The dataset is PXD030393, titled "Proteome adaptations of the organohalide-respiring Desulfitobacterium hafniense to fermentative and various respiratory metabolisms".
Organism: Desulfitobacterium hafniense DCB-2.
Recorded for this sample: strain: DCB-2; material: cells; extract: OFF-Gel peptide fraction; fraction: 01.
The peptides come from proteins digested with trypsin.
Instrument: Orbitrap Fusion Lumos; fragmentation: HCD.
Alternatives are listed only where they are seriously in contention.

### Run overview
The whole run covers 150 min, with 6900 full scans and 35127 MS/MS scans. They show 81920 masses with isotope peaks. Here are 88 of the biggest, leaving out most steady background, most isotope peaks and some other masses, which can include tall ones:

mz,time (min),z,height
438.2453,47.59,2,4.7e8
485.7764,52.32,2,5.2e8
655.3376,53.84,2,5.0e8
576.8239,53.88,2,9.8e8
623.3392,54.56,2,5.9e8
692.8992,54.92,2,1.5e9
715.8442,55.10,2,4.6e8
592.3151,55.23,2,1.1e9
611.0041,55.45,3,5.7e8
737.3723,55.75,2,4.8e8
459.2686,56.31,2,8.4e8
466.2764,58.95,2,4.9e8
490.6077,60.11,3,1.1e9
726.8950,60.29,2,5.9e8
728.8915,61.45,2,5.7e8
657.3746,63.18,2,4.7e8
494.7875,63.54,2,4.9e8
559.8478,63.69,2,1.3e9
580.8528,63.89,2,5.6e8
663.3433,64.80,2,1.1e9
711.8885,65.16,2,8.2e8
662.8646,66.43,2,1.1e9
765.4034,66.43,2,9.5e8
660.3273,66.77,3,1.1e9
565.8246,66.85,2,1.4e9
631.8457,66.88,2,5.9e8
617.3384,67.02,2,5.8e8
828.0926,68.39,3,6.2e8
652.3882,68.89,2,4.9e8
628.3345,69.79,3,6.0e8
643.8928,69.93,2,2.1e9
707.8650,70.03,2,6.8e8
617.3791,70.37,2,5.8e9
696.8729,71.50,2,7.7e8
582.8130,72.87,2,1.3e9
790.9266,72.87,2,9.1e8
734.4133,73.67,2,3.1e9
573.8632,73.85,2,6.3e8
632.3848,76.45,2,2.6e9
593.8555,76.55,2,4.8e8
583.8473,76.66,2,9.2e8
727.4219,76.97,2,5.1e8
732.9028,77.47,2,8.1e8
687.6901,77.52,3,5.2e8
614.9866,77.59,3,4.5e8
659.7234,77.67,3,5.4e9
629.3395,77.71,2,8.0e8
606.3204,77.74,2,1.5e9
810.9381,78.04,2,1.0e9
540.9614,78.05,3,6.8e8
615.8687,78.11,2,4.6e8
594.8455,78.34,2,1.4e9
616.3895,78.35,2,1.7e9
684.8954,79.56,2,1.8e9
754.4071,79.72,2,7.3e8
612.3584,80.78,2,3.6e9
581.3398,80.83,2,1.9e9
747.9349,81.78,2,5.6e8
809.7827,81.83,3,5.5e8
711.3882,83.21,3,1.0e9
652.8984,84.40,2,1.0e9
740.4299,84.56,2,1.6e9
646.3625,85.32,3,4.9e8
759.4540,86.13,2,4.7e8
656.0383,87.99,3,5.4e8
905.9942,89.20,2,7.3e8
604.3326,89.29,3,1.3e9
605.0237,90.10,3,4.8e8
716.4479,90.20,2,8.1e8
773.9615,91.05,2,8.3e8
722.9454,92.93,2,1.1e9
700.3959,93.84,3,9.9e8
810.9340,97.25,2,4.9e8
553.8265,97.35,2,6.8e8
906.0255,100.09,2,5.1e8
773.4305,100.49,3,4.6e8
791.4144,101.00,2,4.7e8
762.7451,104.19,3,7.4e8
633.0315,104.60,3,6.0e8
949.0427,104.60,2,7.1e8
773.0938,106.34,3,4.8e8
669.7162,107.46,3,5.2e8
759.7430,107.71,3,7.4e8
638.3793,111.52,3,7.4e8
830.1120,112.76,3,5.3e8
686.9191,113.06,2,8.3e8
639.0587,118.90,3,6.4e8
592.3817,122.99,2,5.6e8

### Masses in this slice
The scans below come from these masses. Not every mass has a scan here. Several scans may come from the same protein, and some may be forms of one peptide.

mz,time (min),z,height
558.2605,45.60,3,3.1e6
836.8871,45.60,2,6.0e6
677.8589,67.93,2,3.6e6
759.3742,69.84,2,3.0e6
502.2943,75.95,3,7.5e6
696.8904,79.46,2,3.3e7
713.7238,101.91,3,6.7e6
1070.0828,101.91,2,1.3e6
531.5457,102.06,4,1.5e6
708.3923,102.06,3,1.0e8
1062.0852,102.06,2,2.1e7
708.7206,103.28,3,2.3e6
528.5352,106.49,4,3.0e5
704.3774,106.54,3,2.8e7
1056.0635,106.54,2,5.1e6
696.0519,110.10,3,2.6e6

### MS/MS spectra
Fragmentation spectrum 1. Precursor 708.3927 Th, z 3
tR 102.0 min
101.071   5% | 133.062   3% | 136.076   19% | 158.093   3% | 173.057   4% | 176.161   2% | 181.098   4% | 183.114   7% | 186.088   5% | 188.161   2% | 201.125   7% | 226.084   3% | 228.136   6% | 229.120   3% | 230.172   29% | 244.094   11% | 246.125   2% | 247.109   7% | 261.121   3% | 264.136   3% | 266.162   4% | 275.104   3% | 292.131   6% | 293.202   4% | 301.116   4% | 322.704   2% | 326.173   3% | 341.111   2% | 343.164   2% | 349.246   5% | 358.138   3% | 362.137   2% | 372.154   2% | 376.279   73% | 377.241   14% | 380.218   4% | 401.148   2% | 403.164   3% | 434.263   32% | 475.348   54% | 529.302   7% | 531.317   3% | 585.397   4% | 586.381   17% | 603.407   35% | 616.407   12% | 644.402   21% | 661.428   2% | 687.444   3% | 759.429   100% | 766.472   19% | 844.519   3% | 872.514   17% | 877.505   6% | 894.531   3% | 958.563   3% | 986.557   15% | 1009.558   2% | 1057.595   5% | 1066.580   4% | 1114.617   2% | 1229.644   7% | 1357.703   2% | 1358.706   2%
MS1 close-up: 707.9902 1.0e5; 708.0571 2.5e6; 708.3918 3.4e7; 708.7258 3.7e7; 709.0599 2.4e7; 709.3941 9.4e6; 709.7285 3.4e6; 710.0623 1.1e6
Peak annotations:
y1 +K[TMT6plex]	376.279
y2 +V	475.348
y3 +Q	603.407
y4 +Y	766.472
y5 +Q	894.531
y6 +D	1009.558
y7 +G	1066.580
b1 +[TMT6plex]-F	377.241
b2 +G	434.263
b3 +P	531.317
b4 +L	644.402
b5 +D	759.429
b6 +L	872.514
b7 +N	986.557
b8 +A	1057.595
b9 +G	1114.617
b10 +D	1229.644
b11 +Q	1357.703
y3-H2O	585.397
y3-NH3	586.381
y5-NH3	877.505
a1	349.246
a4	616.407
a6	844.519
a7	958.563
NA-CO internal	158.093
GD internal	173.057
NA internal	186.088
LD-CO internal	201.125
LN internal	228.136
LD internal	229.120
DQ internal	244.094
QY-CO internal	264.136
QY internal	292.131
GDQ internal	301.116
PLD internal	326.173
DLN internal	343.164
NAGD internal	358.138
AGDQ internal	372.154
immonium Q	101.071
immonium Y	136.076
tag ion	230.172
b11 isotope	1358.706
Putative IDs:
#1 [TMT6plex]-FGPLDLNAGDQYQVK[TMT6plex] [99%]

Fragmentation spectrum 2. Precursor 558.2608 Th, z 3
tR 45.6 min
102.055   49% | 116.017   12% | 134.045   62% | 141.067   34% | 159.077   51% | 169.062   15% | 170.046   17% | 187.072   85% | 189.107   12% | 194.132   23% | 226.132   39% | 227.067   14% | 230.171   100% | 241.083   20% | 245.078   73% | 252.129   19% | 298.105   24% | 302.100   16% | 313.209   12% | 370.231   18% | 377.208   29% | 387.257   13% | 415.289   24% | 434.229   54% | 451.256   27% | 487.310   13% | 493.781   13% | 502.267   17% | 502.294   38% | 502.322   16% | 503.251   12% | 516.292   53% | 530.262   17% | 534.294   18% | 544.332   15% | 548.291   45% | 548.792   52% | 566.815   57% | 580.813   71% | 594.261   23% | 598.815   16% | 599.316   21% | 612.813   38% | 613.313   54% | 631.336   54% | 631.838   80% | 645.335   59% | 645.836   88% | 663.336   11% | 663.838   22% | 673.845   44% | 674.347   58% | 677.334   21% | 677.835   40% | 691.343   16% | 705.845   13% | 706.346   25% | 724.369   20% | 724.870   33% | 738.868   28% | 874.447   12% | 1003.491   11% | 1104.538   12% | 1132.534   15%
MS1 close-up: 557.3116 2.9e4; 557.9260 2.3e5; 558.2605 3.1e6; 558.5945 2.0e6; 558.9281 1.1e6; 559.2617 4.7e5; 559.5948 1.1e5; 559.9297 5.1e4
Peak annotations:
y1 +D	134.045
b1 +[TMT6plex]-M[Oxidation]	377.208
b2 +G	434.229
b3 +C[Carbamidomethyl]	594.261
b6++ +SGK[TMT6plex]	548.291
b7++ +E	612.813
b8++ +E	677.334
b9++ +G	705.845
y2-H2O	245.078
y3-H2O	302.100
b2-CH4SO	370.231
b3-CH4SO	530.262
immonium E	102.055
tag ion	230.171
b6++ isotope	548.792
b7++ isotope	613.313
Putative IDs:
#1 [TMT6plex]-M[Oxidation]GC[Carbamidomethyl]SGK[TMT6plex]EEGED [99%]

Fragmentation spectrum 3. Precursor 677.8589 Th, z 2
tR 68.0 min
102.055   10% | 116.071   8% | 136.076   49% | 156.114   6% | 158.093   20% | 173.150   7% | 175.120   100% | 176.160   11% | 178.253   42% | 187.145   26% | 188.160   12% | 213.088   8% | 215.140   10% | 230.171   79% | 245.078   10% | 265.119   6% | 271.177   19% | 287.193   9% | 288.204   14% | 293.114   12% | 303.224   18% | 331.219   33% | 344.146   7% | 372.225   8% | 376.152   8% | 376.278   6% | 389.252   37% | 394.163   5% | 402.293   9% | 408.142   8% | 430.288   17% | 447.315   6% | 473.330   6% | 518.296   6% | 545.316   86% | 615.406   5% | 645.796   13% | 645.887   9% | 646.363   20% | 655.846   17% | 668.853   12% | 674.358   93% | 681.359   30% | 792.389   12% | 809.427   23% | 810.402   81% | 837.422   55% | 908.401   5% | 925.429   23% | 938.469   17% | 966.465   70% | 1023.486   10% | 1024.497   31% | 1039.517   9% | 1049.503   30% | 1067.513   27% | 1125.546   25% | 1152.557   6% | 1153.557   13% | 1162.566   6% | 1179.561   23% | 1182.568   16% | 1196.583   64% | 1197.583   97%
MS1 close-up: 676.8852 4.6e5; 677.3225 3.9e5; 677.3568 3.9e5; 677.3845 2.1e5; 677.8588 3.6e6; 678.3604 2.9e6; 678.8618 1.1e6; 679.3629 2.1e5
Peak annotations:
y1 +R	175.120
y2 +I	288.204
y3 +T	389.252
y4 +E	518.296
y5 +Y	681.359
y6 +E	810.402
y7 +D	925.429
y8 +V	1024.497
b1 +[TMT6plex]-T	331.219
b2 +V	430.288
b3 +D	545.316
b4 +E	674.358
b5 +Y	837.422
b6 +E	966.465
b7 +T	1067.513
y1-NH3	158.093
y2-NH3	271.177
y3-NH3	372.225
y6-H2O	792.389
y7-NH3	908.401
b7-H2O	1049.503
a1	303.224
a2	402.293
a4	646.363
a5	809.427
a6	938.469
a7	1039.517
parent-H2O++	668.853
TI-CO internal	187.145
TI internal	215.140
DE internal	245.078
EY-CO internal	265.119
EY internal	293.114
VDE internal	344.146
YET-H2O internal	376.152
YET internal	394.163
DEY internal	408.142
immonium E	102.055
immonium Y	136.076
tag ion	230.171
Putative IDs:
#1 [TMT6plex]-TVDEYETIR [99%]

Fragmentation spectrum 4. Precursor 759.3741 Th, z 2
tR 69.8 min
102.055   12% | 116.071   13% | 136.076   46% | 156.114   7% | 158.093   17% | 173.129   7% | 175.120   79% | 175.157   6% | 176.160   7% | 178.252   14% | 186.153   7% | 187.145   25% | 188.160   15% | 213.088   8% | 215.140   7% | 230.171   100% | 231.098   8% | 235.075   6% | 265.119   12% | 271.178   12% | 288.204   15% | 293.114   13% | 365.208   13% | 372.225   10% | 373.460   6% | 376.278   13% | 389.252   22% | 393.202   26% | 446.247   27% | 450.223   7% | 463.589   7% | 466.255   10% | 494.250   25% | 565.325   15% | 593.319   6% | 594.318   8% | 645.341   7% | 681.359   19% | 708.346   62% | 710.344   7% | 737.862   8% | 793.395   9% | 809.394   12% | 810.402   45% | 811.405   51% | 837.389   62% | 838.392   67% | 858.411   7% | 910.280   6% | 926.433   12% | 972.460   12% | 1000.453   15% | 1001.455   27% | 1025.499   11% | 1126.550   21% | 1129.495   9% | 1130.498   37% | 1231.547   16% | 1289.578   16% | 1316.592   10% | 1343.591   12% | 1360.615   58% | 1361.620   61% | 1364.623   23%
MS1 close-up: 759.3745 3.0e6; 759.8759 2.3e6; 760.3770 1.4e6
Against scan 3, this peptide measures about 163.03 Da heavier. The peaks in common include that scan's y1, y2, y3, y5 and y6. Moved by the same mass: that scan's b1 to 494.250 (b2 here), b2 to 593.319 (b3 here), b3 to 708.346 (b4 here), b4 to 837.389 (b5 here), b5 to 1000.453 (b6 here).
Peak annotations:
y1 +R	175.120
y2 +I	288.204
y3 +T	389.252
y5 +YE	681.359
y6 +E	810.402
b1 +[TMT6plex]-M[Dioxidation]	393.202
b2 +T	494.250
b3 +V	593.319
b4 +D	708.346
b5 +E	837.389
b6 +Y	1000.453
b7 +E	1129.495
y1-NH3	158.093
y2-NH3	271.178
y3-NH3	372.225
a1	365.208
a2	466.255
a3	565.325
a5	809.394
a6	972.460
immonium E	102.055
immonium Y	136.076
tag ion	230.171
b5 isotope	838.392
Putative IDs:
#1 [TMT6plex]-M[Dioxidation]TVDEYETIR [90%]

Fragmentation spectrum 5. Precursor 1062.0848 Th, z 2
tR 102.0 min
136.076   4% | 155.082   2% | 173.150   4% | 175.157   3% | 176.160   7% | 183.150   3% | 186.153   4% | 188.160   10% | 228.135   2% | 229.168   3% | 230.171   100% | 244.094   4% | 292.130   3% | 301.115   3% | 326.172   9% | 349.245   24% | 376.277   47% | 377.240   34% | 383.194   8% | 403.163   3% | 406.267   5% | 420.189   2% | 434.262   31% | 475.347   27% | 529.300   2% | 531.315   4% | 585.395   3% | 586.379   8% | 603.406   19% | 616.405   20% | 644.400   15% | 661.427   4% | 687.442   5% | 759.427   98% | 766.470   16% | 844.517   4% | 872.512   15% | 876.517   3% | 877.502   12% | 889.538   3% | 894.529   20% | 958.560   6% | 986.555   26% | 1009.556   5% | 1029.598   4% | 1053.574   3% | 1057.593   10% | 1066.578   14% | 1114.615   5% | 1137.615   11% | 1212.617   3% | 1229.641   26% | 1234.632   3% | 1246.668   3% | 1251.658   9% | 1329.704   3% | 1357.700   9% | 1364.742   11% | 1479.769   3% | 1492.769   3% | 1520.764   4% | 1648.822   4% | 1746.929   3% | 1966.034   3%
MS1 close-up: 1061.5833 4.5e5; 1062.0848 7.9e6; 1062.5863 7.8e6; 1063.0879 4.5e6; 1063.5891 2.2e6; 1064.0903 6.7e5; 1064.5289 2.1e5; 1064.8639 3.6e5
The same neutral mass as scan 1, in a different charge state and at about the same time. Recurring here: scan 1's b11, y1, y2, y3, y4, y5, y6 and y7.
Peak annotations:
y1 +K[TMT6plex]	376.277
y2 +V	475.347
y3 +Q	603.406
y4 +Y	766.470
y5 +Q	894.529
y6 +D	1009.556
y7 +G	1066.578
y8 +A	1137.615
y9 +N	1251.658
y10 +L	1364.742
y11 +D	1479.769
y14 +GPL	1746.929
b1 +[TMT6plex]-F	377.240
b2 +G	434.262
b3 +P	531.315
b4 +L	644.400
b5 +D	759.427
b6 +L	872.512
b7 +N	986.555
b8 +A	1057.593
b9 +G	1114.615
b10 +D	1229.641
b11 +Q	1357.700
b12 +Y	1520.764
b13 +Q	1648.822
y3-H2O	585.395
y3-NH3	586.379
y5-NH3	877.502
y9-NH3	1234.632
b10-NH3	1212.617
a1	349.245
a2	406.267
a4	616.405
a6	844.517
a7	958.560
a8	1029.598
a11	1329.704
a12	1492.769
parent-NH3++	1053.574
GP internal	155.082
LN internal	228.135
DQ internal	244.094
QY internal	292.130
GDQ internal	301.115
PLD internal	326.172
GPLD internal	383.194
QYQ internal	420.189
immonium Y	136.076
tag ion	230.171
Putative IDs:
#1 [TMT6plex]-FGPLDLNAGDQYQVK[TMT6plex] [99%]

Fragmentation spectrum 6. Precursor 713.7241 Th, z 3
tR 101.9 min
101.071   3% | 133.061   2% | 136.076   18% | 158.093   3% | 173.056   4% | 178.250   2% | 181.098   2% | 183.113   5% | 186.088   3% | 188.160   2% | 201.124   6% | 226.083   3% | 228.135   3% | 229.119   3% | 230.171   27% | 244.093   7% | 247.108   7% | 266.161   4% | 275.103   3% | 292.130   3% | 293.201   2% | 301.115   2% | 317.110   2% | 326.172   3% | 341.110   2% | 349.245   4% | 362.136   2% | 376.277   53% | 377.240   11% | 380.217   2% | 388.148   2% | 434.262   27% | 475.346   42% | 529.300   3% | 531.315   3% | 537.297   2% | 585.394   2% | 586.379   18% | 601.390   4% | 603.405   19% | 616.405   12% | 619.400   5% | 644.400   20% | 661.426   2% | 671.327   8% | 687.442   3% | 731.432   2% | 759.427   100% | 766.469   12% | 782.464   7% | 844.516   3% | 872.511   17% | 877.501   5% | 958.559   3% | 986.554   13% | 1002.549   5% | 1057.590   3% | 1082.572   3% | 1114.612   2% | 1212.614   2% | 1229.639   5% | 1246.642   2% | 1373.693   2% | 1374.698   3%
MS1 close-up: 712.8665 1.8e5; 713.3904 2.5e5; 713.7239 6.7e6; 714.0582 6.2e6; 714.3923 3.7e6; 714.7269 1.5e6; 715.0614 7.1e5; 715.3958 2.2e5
Peak annotations: none made
Putative IDs: not identified

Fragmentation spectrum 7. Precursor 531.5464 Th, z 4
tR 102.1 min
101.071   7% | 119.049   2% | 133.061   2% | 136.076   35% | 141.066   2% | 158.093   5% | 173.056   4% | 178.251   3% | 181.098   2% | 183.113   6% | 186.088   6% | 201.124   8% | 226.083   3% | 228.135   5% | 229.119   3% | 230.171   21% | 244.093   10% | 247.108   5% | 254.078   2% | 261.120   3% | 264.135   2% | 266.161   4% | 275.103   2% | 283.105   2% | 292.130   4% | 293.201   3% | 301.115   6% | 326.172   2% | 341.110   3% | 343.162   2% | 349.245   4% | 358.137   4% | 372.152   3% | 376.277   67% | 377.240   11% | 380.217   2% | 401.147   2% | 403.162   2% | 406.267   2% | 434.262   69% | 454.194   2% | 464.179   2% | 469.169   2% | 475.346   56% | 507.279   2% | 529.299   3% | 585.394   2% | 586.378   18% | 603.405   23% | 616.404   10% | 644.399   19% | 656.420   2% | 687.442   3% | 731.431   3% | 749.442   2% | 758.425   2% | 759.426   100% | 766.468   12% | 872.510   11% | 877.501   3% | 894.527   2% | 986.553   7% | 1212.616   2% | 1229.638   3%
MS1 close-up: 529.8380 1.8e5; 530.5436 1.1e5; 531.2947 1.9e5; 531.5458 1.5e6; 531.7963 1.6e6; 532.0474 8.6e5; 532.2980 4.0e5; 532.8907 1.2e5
The same neutral mass as scan 1, in a different charge state and at about the same time. The peaks in common include that scan's b6, b7, b10, y1, y2, y3, y4 and y5.
Peak annotations:
y1 +K[TMT6plex]	376.277
y2 +V	475.346
y3 +Q	603.405
y4 +Y	766.468
y5 +Q	894.527
b1 +[TMT6plex]-F	377.240
b2 +G	434.262
b4 +PL	644.399
b5 +D	759.426
b6 +L	872.510
b7 +N	986.553
b10 +AGD	1229.638
y3-H2O	585.394
y3-NH3	586.378
y4-NH3	749.442
y5-NH3	877.501
b10-NH3	1212.616
a1	349.245
a2	406.267
a4	616.404
a5	731.431
NA-CO internal	158.093
GD internal	173.056
NA internal	186.088
LD-CO internal	201.124
LN internal	228.135
LD internal	229.119
DQ internal	244.093
QY-CO internal	264.135
QY internal	292.130
GDQ internal	301.115
PLD internal	326.172
DLN internal	343.162
NAGD internal	358.137
AGDQ internal	372.152
GDQY internal	464.179
immonium Q	101.071
immonium Y	136.076
tag ion	230.171
Putative IDs:
#1 [TMT6plex]-FGPLDLNAGDQYQVK[TMT6plex] [99%]

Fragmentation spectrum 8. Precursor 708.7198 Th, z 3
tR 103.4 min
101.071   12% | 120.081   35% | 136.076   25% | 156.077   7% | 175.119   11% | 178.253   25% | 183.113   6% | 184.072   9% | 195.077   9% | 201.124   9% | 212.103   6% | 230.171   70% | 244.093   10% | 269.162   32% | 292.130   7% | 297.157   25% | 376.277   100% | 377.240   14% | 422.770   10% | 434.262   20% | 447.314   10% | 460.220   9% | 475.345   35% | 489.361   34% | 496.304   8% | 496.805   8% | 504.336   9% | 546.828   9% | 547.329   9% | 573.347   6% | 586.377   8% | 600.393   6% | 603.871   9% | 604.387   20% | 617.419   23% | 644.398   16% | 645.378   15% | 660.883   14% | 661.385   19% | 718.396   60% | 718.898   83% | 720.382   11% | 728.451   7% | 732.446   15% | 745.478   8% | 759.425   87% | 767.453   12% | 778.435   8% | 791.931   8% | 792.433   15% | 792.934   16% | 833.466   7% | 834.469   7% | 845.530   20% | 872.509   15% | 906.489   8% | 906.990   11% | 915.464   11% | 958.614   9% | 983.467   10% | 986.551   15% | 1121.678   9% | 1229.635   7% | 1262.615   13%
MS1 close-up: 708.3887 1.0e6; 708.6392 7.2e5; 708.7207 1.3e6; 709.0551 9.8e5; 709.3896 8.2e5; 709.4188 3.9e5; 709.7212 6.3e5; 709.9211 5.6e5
Against scan 7, the neutral mass is about 0.98 Da heavier. The peaks in common include scan 7's b2, b4, b5, b6, b7, b10, y1 and y2. Shifted by that mass: scan 7's y3 to 604.387, y4 to 767.453.
Peak annotations:
y1 +K[TMT6plex]	376.277
y2 +V	475.345
y3 +Q[Deamidated]	604.387
y4 +Y	767.453
b1 +[TMT6plex]-F	377.240
b2 +G	434.262
b4 +PL	644.398
b5 +D	759.425
b6 +L	872.509
b7 +N	986.551
b10 +AGD	1229.635
y3-H2O	586.377
AGD internal	244.093
immonium Q	101.071
immonium F	120.081
immonium Y	136.076
tag ion	230.171
Putative IDs:
#1 [TMT6plex]-FGPLDLNAGDQYQ[Deamidated]VK[TMT6plex] [99%]

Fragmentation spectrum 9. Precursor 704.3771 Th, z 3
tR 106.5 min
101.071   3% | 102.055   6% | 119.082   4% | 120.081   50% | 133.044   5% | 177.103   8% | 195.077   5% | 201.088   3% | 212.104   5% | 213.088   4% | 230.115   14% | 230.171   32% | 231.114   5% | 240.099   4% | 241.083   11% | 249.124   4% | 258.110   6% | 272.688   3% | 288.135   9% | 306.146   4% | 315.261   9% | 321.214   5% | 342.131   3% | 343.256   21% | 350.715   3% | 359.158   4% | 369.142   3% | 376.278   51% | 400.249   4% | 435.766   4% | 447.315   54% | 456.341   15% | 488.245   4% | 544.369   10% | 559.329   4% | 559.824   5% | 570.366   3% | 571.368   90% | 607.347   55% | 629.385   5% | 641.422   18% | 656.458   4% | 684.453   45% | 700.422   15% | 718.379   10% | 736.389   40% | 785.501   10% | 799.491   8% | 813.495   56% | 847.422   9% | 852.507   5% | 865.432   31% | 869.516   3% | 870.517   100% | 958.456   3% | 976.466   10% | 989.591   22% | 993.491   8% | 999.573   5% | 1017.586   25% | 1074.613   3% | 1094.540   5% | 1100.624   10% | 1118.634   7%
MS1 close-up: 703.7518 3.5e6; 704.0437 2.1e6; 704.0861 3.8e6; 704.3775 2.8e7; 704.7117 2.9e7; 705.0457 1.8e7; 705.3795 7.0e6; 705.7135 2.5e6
Peak annotations:
y1 +K[TMT6plex]	376.278
y2 +A	447.315
y3 +C[Carbamidomethyl]	607.347
y4 +E	736.389
y5 +E	865.432
y6 +Q	993.491
y7 +T	1094.540
b1 +[TMT6plex]-L	343.256
b2 +I	456.341
b3 +D	571.368
b4 +L	684.453
b5 +E	813.495
b6 +G	870.517
b7 +F	1017.586
b8 +T	1118.634
y4-H2O	718.379
y5-H2O	847.422
y6-NH3	976.466
y6-H2O++	488.245
b6-H2O	852.507
b7-H2O	999.573
b8-H2O	1100.624
a1	315.261
a4	656.458
a5	785.501
a7	989.591
TQ-H2O internal	212.104
TQ internal	230.115
FT-H2O internal	231.114
QE-H2O internal	240.099
FT internal	249.124
QE internal	258.110
GFT-H2O internal	288.135
GFT internal	306.146
TQE internal	359.158
immonium Q	101.071
immonium E	102.055
immonium F	120.081
immonium C(cam)	133.044
tag ion	230.171
Putative IDs:
#1 [TMT6plex]-LIDLEGFTQEEC[Carbamidomethyl]AK[TMT6plex] [99%]
Another precursor seems to contribute: [TMT6plex]-ITNAAVAEALDGLPPAK[TMT6plex]/3 at m/z 703.75, with y3 544.369, b4 629.385, y4 641.422, b5 700.422, b6 799.491

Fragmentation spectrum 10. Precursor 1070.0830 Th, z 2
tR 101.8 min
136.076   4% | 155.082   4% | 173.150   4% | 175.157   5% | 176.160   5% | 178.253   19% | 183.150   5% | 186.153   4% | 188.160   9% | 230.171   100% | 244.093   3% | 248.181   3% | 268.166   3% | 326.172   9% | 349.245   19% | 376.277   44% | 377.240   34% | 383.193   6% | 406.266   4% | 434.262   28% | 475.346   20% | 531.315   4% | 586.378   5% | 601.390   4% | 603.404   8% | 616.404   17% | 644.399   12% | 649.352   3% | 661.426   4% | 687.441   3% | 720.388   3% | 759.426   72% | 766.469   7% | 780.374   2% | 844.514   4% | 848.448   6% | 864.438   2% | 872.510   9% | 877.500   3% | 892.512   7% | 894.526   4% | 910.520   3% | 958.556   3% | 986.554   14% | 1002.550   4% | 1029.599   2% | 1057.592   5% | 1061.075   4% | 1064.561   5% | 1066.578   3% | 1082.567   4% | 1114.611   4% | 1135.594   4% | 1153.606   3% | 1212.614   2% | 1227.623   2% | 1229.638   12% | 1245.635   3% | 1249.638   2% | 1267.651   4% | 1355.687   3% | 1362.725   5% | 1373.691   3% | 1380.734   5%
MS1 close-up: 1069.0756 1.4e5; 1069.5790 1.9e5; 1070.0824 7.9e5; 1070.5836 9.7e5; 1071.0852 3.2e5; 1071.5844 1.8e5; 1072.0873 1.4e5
Peak annotations: none made
Putative IDs: no reliable match

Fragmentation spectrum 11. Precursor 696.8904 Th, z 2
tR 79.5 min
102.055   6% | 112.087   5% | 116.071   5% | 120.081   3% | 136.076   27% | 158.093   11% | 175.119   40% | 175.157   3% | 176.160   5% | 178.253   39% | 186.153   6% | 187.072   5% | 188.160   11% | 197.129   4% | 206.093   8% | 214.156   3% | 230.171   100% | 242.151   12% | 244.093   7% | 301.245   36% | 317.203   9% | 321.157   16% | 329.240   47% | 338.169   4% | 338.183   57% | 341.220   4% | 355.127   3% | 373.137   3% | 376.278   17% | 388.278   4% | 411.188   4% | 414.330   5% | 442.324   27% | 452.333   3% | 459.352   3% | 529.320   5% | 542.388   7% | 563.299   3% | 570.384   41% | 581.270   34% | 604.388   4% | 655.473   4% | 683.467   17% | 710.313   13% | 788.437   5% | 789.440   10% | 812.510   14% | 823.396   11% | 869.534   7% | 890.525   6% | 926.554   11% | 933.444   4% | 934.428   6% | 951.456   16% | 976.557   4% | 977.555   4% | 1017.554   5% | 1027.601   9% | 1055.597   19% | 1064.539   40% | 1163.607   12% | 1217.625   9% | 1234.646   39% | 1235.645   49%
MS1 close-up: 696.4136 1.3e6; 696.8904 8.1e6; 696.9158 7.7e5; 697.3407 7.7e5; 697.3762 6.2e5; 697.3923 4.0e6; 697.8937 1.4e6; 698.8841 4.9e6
Peak annotations:
y1 +R	175.119
y2 +Y	338.183
y5 +GGE	581.270
y6 +E	710.313
y7 +I	823.396
y8 +Q	951.456
y9 +L	1064.539
b1 +[TMT6plex]-V	329.240
b2 +L	442.324
b3 +Q	570.384
b4 +I	683.467
b5 +E	812.510
b6 +G	869.534
b7 +G	926.554
b8 +E	1055.597
y1-NH3	158.093
y2-NH3	321.157
y8-H2O	933.444
y8-NH3	934.428
a1	301.245
a2	414.330
a3	542.388
a4	655.473
a8	1027.601
EG internal	187.072
LQ-CO internal	214.156
LQ internal	242.151
EGG internal	244.093
EGGE internal	373.137
immonium E	102.055
immonium R-NH3	112.087
immonium Y	136.076
tag ion	230.171
Putative IDs:
#1 [TMT6plex]-VLQIEGGEYR [99%]

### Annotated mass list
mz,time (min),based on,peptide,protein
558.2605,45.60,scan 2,[TMT6plex]-M[Oxidation]GC[Carbamidomethyl]SGK[TMT6plex]EEGED,Dhaf_1981 (or a close relative)
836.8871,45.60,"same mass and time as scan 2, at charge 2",[TMT6plex]-M[Oxidation]GC[Carbamidomethyl]SGK[TMT6plex]EEGED,Dhaf_1981 (or a close relative)
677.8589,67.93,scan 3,[TMT6plex]-TVDEYETIR,Dhaf_1981 (or a close relative)
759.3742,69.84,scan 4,[TMT6plex]-M[Dioxidation]TVDEYETIR,Dhaf_1981 (or a close relative)
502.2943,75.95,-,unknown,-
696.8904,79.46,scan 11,[TMT6plex]-VLQIEGGEYR,Dhaf_1981 (or a close relative)
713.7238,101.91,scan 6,unknown,-
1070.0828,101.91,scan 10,unknown,-
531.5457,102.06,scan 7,[TMT6plex]-FGPLDLNAGDQYQVK[TMT6plex],Dhaf_1981
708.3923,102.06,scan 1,[TMT6plex]-FGPLDLNAGDQYQVK[TMT6plex],Dhaf_1981
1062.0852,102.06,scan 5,[TMT6plex]-FGPLDLNAGDQYQVK[TMT6plex],Dhaf_1981
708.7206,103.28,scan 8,[TMT6plex]-FGPLDLNAGDQYQ[Deamidated]VK[TMT6plex],Dhaf_1981
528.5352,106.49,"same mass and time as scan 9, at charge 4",[TMT6plex]-LIDLEGFTQEEC[Carbamidomethyl]AK[TMT6plex],Dhaf_1981 (or a close relative)
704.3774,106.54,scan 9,[TMT6plex]-LIDLEGFTQEEC[Carbamidomethyl]AK[TMT6plex],Dhaf_1981 (or a close relative)
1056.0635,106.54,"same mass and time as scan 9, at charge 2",[TMT6plex]-LIDLEGFTQEEC[Carbamidomethyl]AK[TMT6plex],Dhaf_1981 (or a close relative)
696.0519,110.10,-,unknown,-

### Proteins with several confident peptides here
- Scans 1, 2, 3, 4, 5, 7, 8, 9 and 11: 6 peptides of UPF0251 protein Dhaf_1981 (Dhaf_1981, B8FRA6). These scans cover residues 19-57, 86-95 and 115-125 of its 125 residues. 5 of the peptides could also come from a close relative.